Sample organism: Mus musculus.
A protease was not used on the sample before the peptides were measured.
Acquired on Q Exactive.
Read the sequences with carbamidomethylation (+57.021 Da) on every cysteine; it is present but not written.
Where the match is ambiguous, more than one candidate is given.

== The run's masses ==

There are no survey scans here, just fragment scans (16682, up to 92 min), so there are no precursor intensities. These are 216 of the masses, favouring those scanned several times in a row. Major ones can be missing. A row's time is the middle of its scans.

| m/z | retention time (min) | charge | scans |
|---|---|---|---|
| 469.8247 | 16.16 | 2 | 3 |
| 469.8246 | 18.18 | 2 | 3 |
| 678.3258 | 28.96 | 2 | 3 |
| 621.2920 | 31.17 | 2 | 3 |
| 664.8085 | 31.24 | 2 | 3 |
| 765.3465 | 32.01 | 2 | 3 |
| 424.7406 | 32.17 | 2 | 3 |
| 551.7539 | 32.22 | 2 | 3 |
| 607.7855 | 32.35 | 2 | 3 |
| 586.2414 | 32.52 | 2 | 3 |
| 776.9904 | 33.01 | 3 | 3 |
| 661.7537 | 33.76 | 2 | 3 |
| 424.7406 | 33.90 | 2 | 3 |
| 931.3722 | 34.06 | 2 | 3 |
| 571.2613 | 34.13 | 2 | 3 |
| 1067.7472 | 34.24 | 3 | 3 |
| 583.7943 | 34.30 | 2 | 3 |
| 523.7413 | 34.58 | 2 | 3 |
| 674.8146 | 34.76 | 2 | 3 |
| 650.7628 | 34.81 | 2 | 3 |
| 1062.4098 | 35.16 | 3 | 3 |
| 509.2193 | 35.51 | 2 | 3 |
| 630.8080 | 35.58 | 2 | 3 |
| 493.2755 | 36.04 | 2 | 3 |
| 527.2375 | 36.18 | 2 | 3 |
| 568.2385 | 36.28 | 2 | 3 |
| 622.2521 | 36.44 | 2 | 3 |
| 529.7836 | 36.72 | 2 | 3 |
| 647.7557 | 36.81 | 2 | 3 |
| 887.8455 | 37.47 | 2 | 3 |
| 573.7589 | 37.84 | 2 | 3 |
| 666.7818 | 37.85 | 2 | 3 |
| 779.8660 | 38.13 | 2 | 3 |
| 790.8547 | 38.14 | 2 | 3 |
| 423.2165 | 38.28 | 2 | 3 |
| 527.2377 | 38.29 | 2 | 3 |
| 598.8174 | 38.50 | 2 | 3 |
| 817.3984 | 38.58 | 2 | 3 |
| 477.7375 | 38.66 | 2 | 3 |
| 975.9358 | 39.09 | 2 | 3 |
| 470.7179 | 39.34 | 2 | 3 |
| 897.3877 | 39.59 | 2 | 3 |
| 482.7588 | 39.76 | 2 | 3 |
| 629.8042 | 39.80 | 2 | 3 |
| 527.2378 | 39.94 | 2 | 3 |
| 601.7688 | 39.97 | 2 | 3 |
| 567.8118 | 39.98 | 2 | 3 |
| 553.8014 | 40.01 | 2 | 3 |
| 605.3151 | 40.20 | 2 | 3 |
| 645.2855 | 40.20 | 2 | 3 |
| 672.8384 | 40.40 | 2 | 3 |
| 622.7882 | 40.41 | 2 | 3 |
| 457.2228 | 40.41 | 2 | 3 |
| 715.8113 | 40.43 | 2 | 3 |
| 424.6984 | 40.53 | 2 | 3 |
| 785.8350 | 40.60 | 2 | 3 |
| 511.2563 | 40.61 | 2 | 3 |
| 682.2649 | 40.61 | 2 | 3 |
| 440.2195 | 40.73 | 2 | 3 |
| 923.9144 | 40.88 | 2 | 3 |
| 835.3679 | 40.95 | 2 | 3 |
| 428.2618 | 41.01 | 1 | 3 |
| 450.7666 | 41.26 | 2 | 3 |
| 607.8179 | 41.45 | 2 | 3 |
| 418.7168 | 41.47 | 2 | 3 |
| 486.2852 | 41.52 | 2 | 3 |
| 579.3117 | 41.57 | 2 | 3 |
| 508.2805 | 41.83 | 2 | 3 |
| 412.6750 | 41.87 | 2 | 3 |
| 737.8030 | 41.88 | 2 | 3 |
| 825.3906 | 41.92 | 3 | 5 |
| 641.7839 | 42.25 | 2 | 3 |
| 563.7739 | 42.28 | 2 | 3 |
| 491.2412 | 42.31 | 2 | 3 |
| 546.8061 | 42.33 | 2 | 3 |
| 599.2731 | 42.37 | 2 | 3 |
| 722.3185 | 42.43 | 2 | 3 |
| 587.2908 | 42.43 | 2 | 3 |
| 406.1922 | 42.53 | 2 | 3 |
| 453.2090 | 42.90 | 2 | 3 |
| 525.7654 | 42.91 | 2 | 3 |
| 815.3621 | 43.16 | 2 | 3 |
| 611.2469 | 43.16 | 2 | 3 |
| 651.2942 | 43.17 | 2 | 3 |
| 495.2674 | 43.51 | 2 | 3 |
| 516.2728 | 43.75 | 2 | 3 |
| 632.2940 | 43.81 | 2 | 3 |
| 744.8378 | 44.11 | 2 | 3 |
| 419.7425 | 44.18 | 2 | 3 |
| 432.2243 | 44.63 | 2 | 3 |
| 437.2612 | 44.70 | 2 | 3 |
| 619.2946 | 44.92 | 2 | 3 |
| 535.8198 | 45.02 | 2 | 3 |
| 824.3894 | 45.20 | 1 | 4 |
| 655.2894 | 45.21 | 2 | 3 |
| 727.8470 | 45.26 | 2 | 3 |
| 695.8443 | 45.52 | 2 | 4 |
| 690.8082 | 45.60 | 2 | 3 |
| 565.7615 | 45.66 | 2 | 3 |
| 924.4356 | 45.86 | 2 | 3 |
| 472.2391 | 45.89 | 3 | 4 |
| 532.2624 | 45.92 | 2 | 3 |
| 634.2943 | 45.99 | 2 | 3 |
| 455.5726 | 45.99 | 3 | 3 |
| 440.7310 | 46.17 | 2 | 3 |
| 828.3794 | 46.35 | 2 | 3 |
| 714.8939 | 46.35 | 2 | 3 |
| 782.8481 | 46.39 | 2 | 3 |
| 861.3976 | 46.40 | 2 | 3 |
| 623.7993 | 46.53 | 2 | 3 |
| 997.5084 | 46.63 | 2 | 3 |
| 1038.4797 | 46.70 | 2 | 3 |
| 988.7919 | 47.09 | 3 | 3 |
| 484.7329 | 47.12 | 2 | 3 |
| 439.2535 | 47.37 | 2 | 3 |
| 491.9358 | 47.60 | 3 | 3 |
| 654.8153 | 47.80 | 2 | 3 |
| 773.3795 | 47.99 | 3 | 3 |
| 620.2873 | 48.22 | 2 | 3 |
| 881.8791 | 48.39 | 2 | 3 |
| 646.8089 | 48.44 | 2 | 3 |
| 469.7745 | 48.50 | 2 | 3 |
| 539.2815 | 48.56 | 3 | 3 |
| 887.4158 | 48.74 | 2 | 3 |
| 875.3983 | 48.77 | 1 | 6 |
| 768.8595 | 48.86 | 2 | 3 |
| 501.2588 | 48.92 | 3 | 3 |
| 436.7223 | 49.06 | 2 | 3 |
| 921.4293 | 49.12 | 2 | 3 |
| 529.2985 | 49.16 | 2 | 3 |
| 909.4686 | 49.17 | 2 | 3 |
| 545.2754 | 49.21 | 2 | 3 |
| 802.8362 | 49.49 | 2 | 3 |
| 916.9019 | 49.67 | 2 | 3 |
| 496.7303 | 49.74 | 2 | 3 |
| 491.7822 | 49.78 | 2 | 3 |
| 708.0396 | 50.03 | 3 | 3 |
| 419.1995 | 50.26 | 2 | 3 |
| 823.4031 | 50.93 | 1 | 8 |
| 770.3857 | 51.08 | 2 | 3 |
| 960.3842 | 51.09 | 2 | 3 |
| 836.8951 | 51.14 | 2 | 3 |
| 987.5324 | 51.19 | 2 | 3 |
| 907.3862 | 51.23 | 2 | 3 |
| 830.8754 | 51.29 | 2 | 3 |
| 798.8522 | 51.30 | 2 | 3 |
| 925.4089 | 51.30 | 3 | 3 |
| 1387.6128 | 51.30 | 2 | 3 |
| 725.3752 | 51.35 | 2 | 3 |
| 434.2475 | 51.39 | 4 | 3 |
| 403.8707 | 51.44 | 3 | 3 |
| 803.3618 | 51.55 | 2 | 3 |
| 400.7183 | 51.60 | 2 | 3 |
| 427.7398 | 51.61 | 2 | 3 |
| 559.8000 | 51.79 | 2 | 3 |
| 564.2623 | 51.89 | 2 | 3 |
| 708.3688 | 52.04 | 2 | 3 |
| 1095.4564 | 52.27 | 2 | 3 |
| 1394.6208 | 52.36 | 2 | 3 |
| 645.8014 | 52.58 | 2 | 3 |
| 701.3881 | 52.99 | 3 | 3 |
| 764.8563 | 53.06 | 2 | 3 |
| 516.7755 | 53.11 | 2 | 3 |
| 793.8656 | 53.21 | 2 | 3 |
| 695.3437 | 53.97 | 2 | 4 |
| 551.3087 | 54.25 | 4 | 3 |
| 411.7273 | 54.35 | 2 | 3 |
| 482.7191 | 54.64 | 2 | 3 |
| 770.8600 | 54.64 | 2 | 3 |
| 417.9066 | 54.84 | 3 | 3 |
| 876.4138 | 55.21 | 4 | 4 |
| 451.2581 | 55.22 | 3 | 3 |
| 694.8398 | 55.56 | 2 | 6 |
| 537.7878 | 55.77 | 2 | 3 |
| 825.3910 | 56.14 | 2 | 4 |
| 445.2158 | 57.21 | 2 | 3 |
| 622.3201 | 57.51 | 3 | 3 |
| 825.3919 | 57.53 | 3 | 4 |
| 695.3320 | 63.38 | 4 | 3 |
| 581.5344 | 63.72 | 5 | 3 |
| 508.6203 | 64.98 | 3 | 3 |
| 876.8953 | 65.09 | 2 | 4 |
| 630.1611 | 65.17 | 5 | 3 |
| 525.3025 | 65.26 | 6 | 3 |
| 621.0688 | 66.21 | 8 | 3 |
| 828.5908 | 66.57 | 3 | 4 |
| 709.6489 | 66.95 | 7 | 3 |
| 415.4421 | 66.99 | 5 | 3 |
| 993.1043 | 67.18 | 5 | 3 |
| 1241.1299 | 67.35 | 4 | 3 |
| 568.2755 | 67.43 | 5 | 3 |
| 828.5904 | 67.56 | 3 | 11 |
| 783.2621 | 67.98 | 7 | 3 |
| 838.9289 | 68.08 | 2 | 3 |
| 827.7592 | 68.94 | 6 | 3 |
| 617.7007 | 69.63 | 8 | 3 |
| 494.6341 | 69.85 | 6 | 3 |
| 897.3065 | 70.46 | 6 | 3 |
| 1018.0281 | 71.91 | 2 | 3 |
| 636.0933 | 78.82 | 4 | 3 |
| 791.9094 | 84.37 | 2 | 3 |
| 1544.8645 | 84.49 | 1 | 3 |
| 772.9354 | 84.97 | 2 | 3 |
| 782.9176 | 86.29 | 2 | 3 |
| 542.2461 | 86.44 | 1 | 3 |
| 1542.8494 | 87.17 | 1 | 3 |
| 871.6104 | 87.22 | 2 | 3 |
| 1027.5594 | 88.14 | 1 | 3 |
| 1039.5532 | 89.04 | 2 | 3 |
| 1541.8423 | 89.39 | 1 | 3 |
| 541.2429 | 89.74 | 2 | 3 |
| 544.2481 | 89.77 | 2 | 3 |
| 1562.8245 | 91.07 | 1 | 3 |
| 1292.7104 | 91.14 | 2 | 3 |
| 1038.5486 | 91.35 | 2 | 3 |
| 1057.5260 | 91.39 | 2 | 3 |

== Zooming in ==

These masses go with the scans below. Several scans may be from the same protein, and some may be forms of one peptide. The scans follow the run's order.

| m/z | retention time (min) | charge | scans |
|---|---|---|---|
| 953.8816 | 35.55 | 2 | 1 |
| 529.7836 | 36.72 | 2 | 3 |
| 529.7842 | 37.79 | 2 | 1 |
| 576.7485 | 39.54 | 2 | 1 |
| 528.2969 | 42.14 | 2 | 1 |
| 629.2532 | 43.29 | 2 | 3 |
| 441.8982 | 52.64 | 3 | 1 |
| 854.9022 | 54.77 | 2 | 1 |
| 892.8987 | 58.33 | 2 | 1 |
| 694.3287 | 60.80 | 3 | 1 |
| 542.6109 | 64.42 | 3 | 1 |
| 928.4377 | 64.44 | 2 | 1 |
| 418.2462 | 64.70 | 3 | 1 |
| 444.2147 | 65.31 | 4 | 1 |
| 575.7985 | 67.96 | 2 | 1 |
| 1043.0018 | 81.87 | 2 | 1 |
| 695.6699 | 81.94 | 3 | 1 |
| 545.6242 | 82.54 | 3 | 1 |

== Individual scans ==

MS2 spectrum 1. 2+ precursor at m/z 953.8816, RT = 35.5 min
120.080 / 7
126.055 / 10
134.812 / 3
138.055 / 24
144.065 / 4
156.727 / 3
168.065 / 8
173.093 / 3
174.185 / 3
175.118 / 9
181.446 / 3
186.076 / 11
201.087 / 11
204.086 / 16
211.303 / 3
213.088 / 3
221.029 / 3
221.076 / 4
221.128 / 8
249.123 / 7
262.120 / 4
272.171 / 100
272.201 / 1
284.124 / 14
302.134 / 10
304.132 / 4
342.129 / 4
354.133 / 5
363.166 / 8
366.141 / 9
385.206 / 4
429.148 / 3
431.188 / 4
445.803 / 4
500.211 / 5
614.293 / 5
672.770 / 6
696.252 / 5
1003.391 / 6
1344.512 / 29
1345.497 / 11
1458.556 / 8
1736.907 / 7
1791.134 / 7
Assignment: AETFNPDEEEEDNDPR [high]
From: cAMP-dependent protein kinase type II-alpha regulatory subunit (Prkar2a, P12367)
Peaks accounted for: {"120.080": "immonium F", "173.093": "a2", "175.118": "y1", "201.087": "b2", "213.088": "internal-PD", "221.128": "internal-TF-CO", "249.123": "internal-TF", "262.120": "internal-FN", "272.171": "y2", "284.124": "b3-H2O", "302.134": "b3", "342.129": "internal-PDE", "363.166": "internal-TFN", "431.188": "b4-H2O", "1003.391": "y8", "1344.512": "y11", "1458.556": "y12"}

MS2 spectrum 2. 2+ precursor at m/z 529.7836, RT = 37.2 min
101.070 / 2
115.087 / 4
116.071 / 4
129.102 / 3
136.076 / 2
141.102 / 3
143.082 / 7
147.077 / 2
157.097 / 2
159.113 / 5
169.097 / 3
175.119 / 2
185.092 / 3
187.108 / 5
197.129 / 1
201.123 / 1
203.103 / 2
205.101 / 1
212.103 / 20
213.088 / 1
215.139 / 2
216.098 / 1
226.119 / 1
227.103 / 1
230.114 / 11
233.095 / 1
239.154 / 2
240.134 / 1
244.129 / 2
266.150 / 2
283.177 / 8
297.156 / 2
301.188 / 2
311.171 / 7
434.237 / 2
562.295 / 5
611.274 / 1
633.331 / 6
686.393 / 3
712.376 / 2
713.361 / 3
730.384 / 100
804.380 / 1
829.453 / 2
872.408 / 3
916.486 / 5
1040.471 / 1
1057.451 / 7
Assignment: AASVPAQSTAR [very high]
From: Apoptosis-associated speck-like protein containing a CARD (Pycard, Q9EPB4)
Peaks accounted for: {"101.070": "immonium Q", "115.087": "a2", "141.102": "internal-PA-CO", "143.082": "b2", "159.113": "internal-SV-CO", "169.097": "internal-PA", "175.119": "y1", "187.108": "internal-SV", "197.129": "internal-VP", "212.103": "b3-H2O", "216.098": "internal-QS", "230.114": "b3", "297.156": "internal-PAQ", "311.171": "b4-H2O", "434.237": "y4", "562.295": "y5", "633.331": "y6", "713.361": "y7-NH3", "730.384": "y7", "829.453": "y8", "916.486": "y9"}

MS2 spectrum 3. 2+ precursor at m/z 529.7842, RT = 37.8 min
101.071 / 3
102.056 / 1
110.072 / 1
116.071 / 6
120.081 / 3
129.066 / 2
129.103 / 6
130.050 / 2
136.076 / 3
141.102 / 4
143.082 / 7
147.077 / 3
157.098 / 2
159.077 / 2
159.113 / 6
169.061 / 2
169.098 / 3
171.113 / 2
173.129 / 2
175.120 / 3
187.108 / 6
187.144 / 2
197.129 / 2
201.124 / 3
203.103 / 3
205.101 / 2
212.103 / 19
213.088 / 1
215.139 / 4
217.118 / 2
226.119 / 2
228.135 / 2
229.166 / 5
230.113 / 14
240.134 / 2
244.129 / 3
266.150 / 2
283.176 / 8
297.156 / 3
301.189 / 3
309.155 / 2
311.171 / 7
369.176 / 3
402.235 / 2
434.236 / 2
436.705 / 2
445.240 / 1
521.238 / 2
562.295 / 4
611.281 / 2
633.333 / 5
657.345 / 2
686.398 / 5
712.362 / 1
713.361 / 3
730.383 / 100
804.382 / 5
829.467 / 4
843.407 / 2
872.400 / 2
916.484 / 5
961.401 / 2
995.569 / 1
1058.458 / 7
The same precursor as scan 2. Recurring here: scan 2's b2, b3, y1, y4, y5, y6, y7 and y9.
Assignment: AASVPAQSTAR [very high]
From: Apoptosis-associated speck-like protein containing a CARD (Pycard, Q9EPB4)
Peaks accounted for: {"101.071": "immonium Q", "141.102": "internal-PA-CO", "143.082": "b2", "159.077": "internal-AS", "159.113": "internal-SV-CO", "169.098": "internal-PA", "175.120": "y1", "187.108": "internal-SV", "197.129": "internal-VP", "212.103": "b3-H2O", "230.113": "b3", "297.156": "internal-PAQ", "311.171": "b4-H2O", "434.236": "y4", "562.295": "y5", "633.333": "y6", "712.362": "b8", "713.361": "y7-NH3", "730.383": "y7", "916.484": "y9"}

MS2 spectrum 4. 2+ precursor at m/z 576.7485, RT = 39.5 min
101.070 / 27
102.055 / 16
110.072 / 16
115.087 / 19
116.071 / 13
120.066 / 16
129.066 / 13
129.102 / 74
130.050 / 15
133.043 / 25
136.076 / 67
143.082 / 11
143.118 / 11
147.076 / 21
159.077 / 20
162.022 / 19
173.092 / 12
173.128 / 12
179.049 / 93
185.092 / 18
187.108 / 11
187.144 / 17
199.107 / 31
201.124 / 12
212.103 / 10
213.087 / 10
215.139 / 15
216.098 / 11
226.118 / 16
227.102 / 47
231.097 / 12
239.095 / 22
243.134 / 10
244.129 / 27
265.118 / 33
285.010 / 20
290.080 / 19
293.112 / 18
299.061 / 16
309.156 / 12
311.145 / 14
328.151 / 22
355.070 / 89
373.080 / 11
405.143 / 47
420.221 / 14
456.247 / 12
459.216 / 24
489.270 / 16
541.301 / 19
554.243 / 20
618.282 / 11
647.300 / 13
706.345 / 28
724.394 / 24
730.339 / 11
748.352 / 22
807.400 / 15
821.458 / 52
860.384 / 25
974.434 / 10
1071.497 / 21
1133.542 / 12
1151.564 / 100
Assignment: YEKPETPEC [high]
From: Bifunctional 3'-phosphoadenosine 5'-phosphosulfate synthase 2 (Papss2, O88428)
Peaks accounted for: {"102.055": "immonium E", "133.043": "immonium C(cam)", "136.076": "immonium Y", "179.049": "y1", "265.118": "a2", "290.080": "y2-H2O", "293.112": "b2", "328.151": "internal-PET", "405.143": "y3", "456.247": "internal-KPET", "554.243": "internal-PETPE", "647.300": "b5", "730.339": "b6-H2O", "748.352": "b6", "860.384": "y7", "974.434": "b8"}

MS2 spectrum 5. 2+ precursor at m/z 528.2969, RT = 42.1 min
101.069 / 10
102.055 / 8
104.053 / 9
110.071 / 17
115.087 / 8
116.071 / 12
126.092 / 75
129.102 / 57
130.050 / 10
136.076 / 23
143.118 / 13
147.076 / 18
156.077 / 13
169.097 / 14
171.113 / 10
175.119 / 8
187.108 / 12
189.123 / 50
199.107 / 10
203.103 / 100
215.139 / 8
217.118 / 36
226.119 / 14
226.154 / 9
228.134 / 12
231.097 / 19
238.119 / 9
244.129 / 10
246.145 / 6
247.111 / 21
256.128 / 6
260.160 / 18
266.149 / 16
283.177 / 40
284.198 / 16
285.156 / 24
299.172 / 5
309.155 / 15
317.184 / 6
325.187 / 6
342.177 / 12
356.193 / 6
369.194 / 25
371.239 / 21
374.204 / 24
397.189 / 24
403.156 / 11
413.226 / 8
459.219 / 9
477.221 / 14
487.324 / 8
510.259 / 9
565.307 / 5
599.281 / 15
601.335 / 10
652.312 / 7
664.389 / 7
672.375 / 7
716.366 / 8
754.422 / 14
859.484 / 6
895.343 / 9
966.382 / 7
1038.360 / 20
Assignment: LGGGLGGGLGGGLA [high]
From: Keratin, type II cytoskeletal 5 (KRT5, P13647, Homo sapiens) (or a close relative), a common contaminant
Peaks accounted for: {"143.118": "a2", "171.113": "b2", "228.134": "b3", "260.160": "y3", "285.156": "b4", "299.172": "y4-H2O", "317.184": "y4", "374.204": "y5", "601.335": "y8"}

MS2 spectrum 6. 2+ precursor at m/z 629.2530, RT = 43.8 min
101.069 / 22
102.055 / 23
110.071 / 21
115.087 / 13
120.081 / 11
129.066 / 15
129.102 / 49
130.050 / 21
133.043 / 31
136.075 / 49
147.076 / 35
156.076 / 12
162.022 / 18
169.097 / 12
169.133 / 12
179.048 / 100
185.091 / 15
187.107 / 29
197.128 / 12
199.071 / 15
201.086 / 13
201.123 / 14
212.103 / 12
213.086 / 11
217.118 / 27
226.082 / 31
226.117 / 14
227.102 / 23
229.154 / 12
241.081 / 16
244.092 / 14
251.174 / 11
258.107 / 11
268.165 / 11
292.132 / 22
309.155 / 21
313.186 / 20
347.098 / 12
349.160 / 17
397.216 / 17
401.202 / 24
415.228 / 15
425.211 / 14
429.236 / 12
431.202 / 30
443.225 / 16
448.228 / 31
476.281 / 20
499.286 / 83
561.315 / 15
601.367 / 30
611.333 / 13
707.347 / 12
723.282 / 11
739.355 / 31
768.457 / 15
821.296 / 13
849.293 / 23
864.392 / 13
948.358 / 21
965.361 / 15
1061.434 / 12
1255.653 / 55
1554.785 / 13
Assignment: ENCDPNHVIC [high]
From: Sulfotransferase (Sult6b2, B7ZWN4)
Peaks accounted for: {"102.055": "a1", "110.071": "immonium H", "133.043": "immonium C(cam)", "179.048": "y1", "226.082": "b2-H2O", "244.092": "b2", "292.132": "y2", "349.160": "internal-PNH", "448.228": "internal-PNHV", "561.315": "internal-PNHVI", "739.355": "y6", "849.293": "b7-H2O", "948.358": "b8-H2O", "1061.434": "b9-H2O"}

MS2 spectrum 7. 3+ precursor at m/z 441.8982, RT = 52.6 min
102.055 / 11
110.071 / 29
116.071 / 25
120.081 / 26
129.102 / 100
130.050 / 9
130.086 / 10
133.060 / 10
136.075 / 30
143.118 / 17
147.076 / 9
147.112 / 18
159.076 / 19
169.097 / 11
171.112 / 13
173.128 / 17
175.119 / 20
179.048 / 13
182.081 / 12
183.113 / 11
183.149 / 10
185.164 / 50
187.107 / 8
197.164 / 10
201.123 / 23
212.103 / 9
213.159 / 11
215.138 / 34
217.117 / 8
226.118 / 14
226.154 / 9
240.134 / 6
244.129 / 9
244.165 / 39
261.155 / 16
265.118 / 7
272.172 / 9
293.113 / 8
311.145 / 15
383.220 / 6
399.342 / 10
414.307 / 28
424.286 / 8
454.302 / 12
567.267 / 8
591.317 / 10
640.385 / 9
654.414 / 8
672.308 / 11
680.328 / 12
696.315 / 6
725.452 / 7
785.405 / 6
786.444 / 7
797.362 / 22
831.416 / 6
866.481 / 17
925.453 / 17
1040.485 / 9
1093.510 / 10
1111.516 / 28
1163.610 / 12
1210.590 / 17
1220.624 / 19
Assignment: LVADKTEKAGEY [very high]
From: Major urinary protein 20 (Mup20, Q5FW60) (or a close relative)
Peaks accounted for: {"102.055": "immonium E", "136.075": "immonium Y", "182.081": "y1", "185.164": "a2", "213.159": "b2", "293.113": "y2-H2O", "567.267": "y5", "696.315": "y6", "797.362": "y7", "925.453": "y8", "1040.485": "y9", "1093.510": "y10-H2O", "1111.516": "y10", "1210.590": "y11"}

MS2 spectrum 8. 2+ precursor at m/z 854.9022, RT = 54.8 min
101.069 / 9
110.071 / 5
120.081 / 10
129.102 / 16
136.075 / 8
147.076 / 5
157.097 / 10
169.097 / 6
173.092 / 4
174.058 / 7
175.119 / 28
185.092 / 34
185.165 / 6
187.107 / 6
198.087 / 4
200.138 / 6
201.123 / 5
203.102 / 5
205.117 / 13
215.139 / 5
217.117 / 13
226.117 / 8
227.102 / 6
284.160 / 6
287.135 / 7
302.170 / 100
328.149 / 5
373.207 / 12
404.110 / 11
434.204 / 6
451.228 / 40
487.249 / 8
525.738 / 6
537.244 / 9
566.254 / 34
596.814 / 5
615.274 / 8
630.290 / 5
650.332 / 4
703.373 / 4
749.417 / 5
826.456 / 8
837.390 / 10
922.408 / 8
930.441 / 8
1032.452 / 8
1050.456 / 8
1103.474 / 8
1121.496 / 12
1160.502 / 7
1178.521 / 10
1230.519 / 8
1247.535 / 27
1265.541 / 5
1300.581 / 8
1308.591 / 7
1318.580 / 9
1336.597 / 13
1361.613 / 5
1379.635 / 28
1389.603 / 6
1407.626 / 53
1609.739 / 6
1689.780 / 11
Assignment: QVMRDYEQAGSAAPSV [very high]
From: Musculoskeletal embryonic nuclear protein 1 (Mustn1, Q99JI1)
Peaks accounted for: {"101.069": "a1", "136.075": "immonium Y", "157.097": "internal-PS-CO", "169.097": "internal-AP", "185.092": "internal-PS", "187.107": "y2-H2O", "200.138": "a2", "205.117": "y2", "284.160": "y3-H2O", "287.135": "internal-AGSA", "302.170": "y3", "373.207": "y4", "525.738": "b8++", "922.408": "b7", "1032.452": "b8-H2O", "1050.456": "b8", "1103.474": "b9-H2O", "1121.496": "b9", "1160.502": "b10-H2O", "1178.521": "b10", "1247.535": "b11-H2O", "1265.541": "b11", "1308.591": "a12", "1318.580": "b12-H2O", "1336.597": "b12", "1379.635": "a13", "1389.603": "b13-H2O", "1407.626": "b13"}

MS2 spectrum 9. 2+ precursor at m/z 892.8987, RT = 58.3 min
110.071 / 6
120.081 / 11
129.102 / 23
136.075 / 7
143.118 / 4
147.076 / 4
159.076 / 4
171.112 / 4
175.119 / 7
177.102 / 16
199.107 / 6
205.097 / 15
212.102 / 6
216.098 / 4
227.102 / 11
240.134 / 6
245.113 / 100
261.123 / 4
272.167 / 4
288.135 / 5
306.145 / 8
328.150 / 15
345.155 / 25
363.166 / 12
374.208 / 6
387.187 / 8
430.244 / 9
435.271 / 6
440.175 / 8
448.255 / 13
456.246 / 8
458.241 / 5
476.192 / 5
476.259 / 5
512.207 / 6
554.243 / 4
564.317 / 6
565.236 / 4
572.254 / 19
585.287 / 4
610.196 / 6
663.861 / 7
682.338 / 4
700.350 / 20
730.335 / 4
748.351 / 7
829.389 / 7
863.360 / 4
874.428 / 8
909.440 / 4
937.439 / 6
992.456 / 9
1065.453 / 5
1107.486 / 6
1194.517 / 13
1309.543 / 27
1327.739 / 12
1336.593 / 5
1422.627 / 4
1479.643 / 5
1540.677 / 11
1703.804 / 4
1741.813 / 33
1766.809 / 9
Assignment: GFTGIDSDYEKPETPE [very high]
From: Bifunctional 3'-phosphoadenosine 5'-phosphosulfate synthase 2 (Papss2, O88428)
Peaks accounted for: {"120.081": "immonium F", "136.075": "immonium Y", "143.118": "internal-GI-CO", "159.076": "internal-TG", "171.112": "internal-GI", "177.102": "a2", "199.107": "internal-TP", "205.097": "b2", "227.102": "y2-H2O", "245.113": "y2", "288.135": "b3-H2O", "306.145": "b3", "328.150": "y3-H2O", "345.155": "b4-H2O", "363.166": "b4", "387.187": "internal-TGID", "456.246": "internal-KPET", "458.241": "b5-H2O", "554.243": "y9++", "572.254": "y5", "682.338": "y6-H2O", "700.350": "y6", "829.389": "y7", "992.456": "y8", "1107.486": "y9", "1194.517": "y10", "1309.543": "y11", "1422.627": "y12", "1479.643": "y13", "1540.677": "b14"}

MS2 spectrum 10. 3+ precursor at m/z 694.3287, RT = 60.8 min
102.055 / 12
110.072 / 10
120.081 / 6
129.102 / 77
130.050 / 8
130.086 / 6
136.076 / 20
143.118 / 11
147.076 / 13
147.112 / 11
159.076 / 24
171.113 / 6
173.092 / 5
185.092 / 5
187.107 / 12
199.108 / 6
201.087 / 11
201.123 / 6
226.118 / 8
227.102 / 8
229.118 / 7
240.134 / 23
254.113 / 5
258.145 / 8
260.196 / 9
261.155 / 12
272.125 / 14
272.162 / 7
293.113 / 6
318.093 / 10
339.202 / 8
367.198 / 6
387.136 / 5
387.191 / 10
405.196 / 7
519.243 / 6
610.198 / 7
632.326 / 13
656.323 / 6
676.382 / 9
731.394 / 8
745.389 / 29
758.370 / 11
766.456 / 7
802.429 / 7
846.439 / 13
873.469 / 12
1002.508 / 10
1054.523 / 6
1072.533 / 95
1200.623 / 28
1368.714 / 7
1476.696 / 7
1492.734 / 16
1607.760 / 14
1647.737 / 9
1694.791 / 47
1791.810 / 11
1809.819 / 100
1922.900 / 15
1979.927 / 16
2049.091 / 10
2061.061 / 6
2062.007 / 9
Assignment: TGIDSDYEKPETPECVLK [very high]
From: Bifunctional 3'-phosphoadenosine 5'-phosphosulfate synthase 2 (Papss2, O88428)
Peaks accounted for: {"102.055": "immonium E", "129.102": "y1-H2O", "130.086": "y1-NH3", "136.076": "immonium Y", "143.118": "internal-GI-CO", "147.112": "y1", "159.076": "b2", "171.113": "internal-GI", "199.108": "internal-TP", "201.123": "internal-ID-CO", "227.102": "internal-PE", "229.118": "internal-ID", "240.134": "internal-EK-H2O", "258.145": "internal-EK", "260.196": "y2", "272.162": "b3", "293.113": "internal-YE", "318.093": "internal-DSD", "387.136": "internal-PEC", "387.191": "b4", "745.389": "y6", "846.439": "y7", "1054.523": "y9-H2O", "1072.533": "y9", "1200.623": "y10", "1492.734": "y12", "1607.760": "y13", "1694.791": "y14", "1791.810": "y15-H2O", "1809.819": "y15", "1922.900": "y16", "1979.927": "y17"}

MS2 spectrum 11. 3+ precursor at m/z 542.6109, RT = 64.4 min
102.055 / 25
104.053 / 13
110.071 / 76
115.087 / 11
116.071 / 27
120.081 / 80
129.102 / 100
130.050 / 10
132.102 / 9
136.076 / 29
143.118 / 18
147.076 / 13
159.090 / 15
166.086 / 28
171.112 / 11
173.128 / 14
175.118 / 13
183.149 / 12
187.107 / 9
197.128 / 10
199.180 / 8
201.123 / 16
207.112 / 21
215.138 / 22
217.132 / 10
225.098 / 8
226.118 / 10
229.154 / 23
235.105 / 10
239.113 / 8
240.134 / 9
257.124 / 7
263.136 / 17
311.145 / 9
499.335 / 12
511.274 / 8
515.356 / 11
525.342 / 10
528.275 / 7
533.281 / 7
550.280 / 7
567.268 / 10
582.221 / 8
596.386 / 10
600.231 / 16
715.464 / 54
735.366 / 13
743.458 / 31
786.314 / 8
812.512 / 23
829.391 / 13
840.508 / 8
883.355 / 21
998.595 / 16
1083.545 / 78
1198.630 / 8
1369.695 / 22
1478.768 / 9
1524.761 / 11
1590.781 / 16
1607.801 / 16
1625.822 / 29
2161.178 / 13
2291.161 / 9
Assignment: IRTKPFPWGDGNHT [very high]
From: Cytochrome c oxidase subunit 6A1, mitochondrial (Cox6a1, P43024)
Peaks accounted for: {"102.055": "y1-H2O", "110.071": "immonium H", "120.081": "immonium F", "159.090": "immonium W", "239.113": "y2-H2O", "257.124": "y2", "499.335": "b4", "582.221": "y6-H2O", "596.386": "b5", "600.231": "y6", "715.464": "a6", "743.458": "b6", "786.314": "y7", "812.512": "a7", "840.508": "b7", "1198.630": "b10", "1369.695": "b12", "1625.822": "precursor"}

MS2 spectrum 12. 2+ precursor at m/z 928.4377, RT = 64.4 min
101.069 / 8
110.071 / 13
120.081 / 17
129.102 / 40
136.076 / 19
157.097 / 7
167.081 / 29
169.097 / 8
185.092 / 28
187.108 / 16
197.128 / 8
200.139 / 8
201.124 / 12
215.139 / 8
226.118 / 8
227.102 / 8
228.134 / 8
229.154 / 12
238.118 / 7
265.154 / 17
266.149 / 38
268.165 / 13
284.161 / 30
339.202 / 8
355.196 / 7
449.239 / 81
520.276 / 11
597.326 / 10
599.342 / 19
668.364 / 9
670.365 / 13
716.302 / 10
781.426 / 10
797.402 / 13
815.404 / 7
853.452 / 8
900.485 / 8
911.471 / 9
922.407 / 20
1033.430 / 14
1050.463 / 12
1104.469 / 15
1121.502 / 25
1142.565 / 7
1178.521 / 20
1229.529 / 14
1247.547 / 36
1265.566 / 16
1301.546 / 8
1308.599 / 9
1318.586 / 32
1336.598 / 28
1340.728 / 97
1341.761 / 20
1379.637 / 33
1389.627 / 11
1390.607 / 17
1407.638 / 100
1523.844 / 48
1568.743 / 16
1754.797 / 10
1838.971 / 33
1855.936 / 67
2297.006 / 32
Against scan 8, the neutral mass is about 147.07 Da heavier. The peaks in common include scan 8's b7, b8, b9, b10, b11, b12 and b13. Shifted by that mass: scan 8's y3 to 449.239 (y4 here), y4 to 520.276 (y5 here).
Assignment: QVMRDYEQAGSAAPSVF [very high]
From: Musculoskeletal embryonic nuclear protein 1 (Mustn1, Q99JI1)
Peaks accounted for: {"101.069": "a1", "120.081": "immonium F", "136.076": "immonium Y", "200.139": "a2", "228.134": "b2", "265.154": "y2", "266.149": "internal-PSV-H2O", "284.161": "internal-PSV", "355.196": "internal-APSV", "449.239": "y4", "520.276": "y5", "922.407": "b7", "1033.430": "b8-NH3", "1050.463": "b8", "1104.469": "b9-NH3", "1121.502": "b9", "1178.521": "b10", "1247.547": "b11-H2O", "1265.566": "b11", "1308.599": "a12", "1318.586": "b12-H2O", "1336.598": "b12", "1379.637": "a13", "1389.627": "b13-H2O", "1390.607": "b13-NH3", "1407.638": "b13"}

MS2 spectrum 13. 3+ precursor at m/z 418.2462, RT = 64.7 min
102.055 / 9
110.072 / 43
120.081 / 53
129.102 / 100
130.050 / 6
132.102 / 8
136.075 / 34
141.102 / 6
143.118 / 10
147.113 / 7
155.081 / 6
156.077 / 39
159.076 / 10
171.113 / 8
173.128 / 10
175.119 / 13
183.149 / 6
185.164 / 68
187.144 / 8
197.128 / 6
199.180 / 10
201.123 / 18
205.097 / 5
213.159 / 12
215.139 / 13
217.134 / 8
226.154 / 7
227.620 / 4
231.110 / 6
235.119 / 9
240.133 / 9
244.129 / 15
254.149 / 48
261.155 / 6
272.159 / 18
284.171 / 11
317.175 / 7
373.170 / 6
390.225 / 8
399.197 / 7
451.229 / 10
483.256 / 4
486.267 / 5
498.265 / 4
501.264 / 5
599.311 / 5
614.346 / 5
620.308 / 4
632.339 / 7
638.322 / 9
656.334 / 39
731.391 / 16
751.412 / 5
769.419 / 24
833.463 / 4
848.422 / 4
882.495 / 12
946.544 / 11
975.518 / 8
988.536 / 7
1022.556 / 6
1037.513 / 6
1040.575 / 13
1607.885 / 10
Assignment: VIGTLLGTVDKH [very high]
From: Eukaryotic translation initiation factor 3 subunit F (Eif3f, Q9DCH4)
Peaks accounted for: {"110.072": "immonium H", "156.077": "y1", "185.164": "a2", "213.159": "b2", "254.149": "internal-IGT-H2O", "272.159": "internal-IGT", "284.171": "y2", "373.170": "internal-GTVD", "399.197": "y3", "498.265": "y4", "599.311": "y5", "638.322": "y6-H2O", "656.334": "y6", "751.412": "y7-H2O", "769.419": "y7", "882.495": "y8", "1022.556": "y10-H2O", "1040.575": "y10"}

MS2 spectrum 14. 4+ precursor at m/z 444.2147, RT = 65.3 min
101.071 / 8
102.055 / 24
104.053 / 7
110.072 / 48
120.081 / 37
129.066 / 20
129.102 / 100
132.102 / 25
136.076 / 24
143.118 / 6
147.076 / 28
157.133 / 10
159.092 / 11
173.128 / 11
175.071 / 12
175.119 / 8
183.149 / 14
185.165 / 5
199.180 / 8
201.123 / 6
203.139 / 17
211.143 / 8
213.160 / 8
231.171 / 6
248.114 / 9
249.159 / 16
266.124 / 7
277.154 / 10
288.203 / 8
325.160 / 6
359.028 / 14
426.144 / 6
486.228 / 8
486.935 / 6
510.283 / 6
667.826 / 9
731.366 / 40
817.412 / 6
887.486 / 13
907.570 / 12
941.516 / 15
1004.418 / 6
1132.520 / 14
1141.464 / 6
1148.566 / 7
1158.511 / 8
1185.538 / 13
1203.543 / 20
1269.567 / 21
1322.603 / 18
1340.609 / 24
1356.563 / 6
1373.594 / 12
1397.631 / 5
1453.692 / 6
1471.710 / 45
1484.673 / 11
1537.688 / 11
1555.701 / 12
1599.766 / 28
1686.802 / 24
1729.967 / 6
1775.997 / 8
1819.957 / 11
Assignment: SSGAHGEEGSARMWKAL [very high]
From: Cytochrome c oxidase subunit 6A1, mitochondrial (Cox6a1, P43024)
Peaks accounted for: {"102.055": "immonium E", "104.053": "immonium M", "110.072": "immonium H", "132.102": "y1", "147.076": "a2", "159.092": "immonium W", "175.071": "b2", "203.139": "y2", "266.124": "internal-GAH", "667.826": "y12++", "1453.692": "y13-H2O", "1471.710": "y13", "1599.766": "y15", "1686.802": "y16"}

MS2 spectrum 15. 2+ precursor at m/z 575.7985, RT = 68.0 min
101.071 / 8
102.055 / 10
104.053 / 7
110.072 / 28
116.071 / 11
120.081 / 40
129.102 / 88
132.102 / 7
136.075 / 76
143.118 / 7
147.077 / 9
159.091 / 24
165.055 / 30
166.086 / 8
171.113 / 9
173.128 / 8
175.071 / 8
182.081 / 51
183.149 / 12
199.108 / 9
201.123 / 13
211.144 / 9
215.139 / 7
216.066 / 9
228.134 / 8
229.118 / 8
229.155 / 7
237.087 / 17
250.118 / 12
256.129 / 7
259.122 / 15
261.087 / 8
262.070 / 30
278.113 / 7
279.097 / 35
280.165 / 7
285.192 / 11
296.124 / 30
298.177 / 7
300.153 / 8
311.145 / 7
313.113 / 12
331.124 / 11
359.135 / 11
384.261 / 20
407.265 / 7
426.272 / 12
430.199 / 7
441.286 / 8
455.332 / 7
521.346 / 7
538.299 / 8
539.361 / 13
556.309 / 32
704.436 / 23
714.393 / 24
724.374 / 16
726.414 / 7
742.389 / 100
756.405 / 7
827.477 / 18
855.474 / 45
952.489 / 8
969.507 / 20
Assignment: KGVVGDWINY [very high]
From: Sulfotransferase (Sult6b2, B7ZWN4)
Peaks accounted for: {"136.075": "immonium Y", "159.091": "immonium W", "182.081": "y1", "228.134": "internal-IN", "278.113": "y2-H2O", "279.097": "y2-NH3", "285.192": "b3", "296.124": "y2", "359.135": "internal-GDW", "384.261": "b4", "441.286": "b5", "538.299": "b6-H2O", "556.309": "b6", "714.393": "a7", "724.374": "b7-H2O", "742.389": "b7", "827.477": "a8", "855.474": "b8", "952.489": "b9-NH3", "969.507": "b9"}

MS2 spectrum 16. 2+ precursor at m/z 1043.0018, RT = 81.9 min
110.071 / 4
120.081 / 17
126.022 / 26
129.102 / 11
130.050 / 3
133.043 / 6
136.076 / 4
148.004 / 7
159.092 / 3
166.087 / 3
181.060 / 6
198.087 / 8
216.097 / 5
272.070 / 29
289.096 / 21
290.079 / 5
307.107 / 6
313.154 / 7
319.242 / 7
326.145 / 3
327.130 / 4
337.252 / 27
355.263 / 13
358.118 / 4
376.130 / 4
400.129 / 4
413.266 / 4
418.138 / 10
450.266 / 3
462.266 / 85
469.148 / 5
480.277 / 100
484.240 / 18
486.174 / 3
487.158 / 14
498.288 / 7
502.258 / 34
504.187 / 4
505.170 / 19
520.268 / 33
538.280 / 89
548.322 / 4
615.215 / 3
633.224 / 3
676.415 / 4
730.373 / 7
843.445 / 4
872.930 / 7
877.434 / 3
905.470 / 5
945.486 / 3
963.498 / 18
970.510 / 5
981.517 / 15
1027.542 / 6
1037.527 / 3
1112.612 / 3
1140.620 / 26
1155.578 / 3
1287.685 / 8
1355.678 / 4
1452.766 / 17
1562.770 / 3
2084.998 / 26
Assignment: (+42.01)-SCQSQPSLLHKYMGIFF [very high]
From: Sulfotransferase (Sult6b2, B7ZWN4)
Peaks accounted for: {"110.071": "immonium H", "120.081": "immonium F", "130.050": "b1", "133.043": "immonium C(cam)", "136.076": "immonium Y", "166.087": "y1", "272.070": "b2-H2O", "290.079": "b2", "313.154": "y2", "400.129": "b3-H2O", "418.138": "b3", "487.158": "b4-H2O", "505.170": "b4", "615.215": "b5-H2O", "633.224": "b5", "1452.766": "y12", "2084.998": "precursor"}

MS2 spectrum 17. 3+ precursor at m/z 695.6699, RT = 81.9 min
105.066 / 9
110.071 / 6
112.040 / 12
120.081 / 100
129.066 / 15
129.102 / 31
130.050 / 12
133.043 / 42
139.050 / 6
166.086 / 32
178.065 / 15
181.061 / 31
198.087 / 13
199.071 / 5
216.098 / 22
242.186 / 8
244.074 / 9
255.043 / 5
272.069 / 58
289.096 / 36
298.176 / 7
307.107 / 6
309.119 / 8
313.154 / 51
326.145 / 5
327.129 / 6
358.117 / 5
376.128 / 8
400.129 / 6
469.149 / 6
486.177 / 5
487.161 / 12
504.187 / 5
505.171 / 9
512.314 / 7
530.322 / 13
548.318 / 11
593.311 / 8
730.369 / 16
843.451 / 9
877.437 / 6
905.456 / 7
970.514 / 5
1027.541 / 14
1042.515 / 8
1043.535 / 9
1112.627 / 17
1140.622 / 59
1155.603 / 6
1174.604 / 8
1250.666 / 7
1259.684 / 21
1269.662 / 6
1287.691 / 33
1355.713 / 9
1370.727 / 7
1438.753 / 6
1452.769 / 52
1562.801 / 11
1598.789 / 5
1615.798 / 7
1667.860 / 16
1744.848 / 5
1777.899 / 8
The same neutral mass as scan 16, in a different charge state and at about the same time. The peaks in common include scan 16's b1, b4, y1, y2 and y12.
Assignment: (+42.01)-SCQSQPSLLHKYMGIFF [very high]
From: Sulfotransferase (Sult6b2, B7ZWN4)
Peaks accounted for: {"110.071": "immonium H", "120.081": "immonium F", "130.050": "b1", "133.043": "immonium C(cam)", "166.086": "y1", "198.087": "internal-QS-H2O", "216.098": "internal-QS", "272.069": "b2-H2O", "289.096": "internal-CQ", "298.176": "internal-PSL", "313.154": "y2", "358.117": "internal-CQS-H2O", "376.128": "internal-CQS", "400.129": "b3-H2O", "487.161": "b4-H2O", "504.187": "internal-CQSQ", "505.171": "b4", "548.318": "internal-PSLLH", "905.456": "y7", "1042.515": "y8", "1155.603": "y9", "1355.713": "y11", "1452.769": "y12", "1667.860": "y14", "1777.899": "y15-H2O"}

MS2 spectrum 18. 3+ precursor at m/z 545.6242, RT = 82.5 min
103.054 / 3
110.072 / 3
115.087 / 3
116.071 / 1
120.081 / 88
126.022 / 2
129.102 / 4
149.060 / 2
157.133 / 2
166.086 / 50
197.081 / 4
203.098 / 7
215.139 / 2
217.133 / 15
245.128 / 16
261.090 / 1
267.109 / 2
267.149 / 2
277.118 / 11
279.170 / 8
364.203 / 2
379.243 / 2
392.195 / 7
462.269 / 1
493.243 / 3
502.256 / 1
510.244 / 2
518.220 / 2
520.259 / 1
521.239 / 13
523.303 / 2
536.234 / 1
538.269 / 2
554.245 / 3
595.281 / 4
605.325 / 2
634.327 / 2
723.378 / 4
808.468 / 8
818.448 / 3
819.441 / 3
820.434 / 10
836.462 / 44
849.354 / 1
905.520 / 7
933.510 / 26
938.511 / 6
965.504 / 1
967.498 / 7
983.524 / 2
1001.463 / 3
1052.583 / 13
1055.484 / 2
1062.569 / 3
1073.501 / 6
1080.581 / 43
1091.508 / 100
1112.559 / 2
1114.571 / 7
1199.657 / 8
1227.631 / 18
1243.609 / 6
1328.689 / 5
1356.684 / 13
Assignment: KIHESAGLPFFEIF [very high]
From: Bifunctional 3'-phosphoadenosine 5'-phosphosulfate synthase 2 (Papss2, O88428)
Peaks accounted for: {"110.072": "immonium H", "120.081": "immonium F", "166.086": "y1", "217.133": "internal-PF-CO", "245.128": "internal-PF", "267.109": "internal-HE", "277.118": "internal-FE", "279.170": "y2", "379.243": "b3", "392.195": "internal-PFF", "521.239": "internal-PFFE", "605.325": "b11-H2O++", "723.378": "b7", "808.468": "a8", "818.448": "b8-H2O", "819.441": "b8-NH3", "836.462": "b8", "905.520": "a9", "933.510": "b9", "1052.583": "a10", "1062.569": "b10-H2O", "1080.581": "b10", "1199.657": "a11", "1227.631": "b11", "1328.689": "a12", "1356.684": "b12"}

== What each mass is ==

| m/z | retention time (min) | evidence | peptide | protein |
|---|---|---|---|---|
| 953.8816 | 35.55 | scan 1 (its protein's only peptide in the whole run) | AETFNPDEEEEDNDPR | Prkar2a (rests on one peptide) |
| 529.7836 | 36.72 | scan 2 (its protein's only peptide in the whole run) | AASVPAQSTAR | Pycard (rests on one peptide) |
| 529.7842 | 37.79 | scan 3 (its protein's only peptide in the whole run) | AASVPAQSTAR | Pycard (rests on one peptide) |
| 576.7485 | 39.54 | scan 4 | YEKPETPEC | Papss2 |
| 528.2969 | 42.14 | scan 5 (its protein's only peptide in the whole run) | LGGGLGGGLGGGLA | KRT5 of Homo sapiens (or a close relative), a contaminant (rests on one peptide) |
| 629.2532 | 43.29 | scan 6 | ENCDPNHVIC | Sult6b2 |
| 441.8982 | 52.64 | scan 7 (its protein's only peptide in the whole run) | LVADKTEKAGEY | Mup20 (or a close relative) (rests on one peptide) |
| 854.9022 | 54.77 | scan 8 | QVMRDYEQAGSAAPSV | Mustn1 |
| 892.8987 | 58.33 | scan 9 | GFTGIDSDYEKPETPE | Papss2 |
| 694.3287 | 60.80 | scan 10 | TGIDSDYEKPETPECVLK | Papss2 |
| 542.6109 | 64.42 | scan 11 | IRTKPFPWGDGNHT | Cox6a1 |
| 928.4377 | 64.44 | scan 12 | QVMRDYEQAGSAAPSVF | Mustn1 |
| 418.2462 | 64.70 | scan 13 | VIGTLLGTVDKH | Eif3f |
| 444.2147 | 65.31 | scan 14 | SSGAHGEEGSARMWKAL | Cox6a1 |
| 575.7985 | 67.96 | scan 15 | KGVVGDWINY | Sult6b2 |
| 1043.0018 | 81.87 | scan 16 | (+42.01)-SCQSQPSLLHKYMGIFF | Sult6b2 |
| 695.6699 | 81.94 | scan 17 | (+42.01)-SCQSQPSLLHKYMGIFF | Sult6b2 |
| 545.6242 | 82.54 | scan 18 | KIHESAGLPFFEIF | Papss2 |

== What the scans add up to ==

- Scans 4, 9, 10 and 18: 4 peptides of Bifunctional 3'-phosphoadenosine 5'-phosphosulfate synthase 2 (Papss2, O88428). These scans cover residues 135-148 and 175-194 of its 621 residues.
- Scans 6, 15, 16 and 17: 3 peptides of Sulfotransferase (Sult6b2, B7ZWN4). These scans cover residues 2-18, 225-234 and 246-255 of its 290 residues.
- Scans 8 and 12: 2 peptides of Musculoskeletal embryonic nuclear protein 1 (Mustn1, Q99JI1). These scans cover residues 42-58 of its 82 residues.
- Scans 11 and 14: 2 peptides of Cytochrome c oxidase subunit 6A1, mitochondrial (Cox6a1, P43024). These scans cover residues 27-43 and 81-94 of its 111 residues.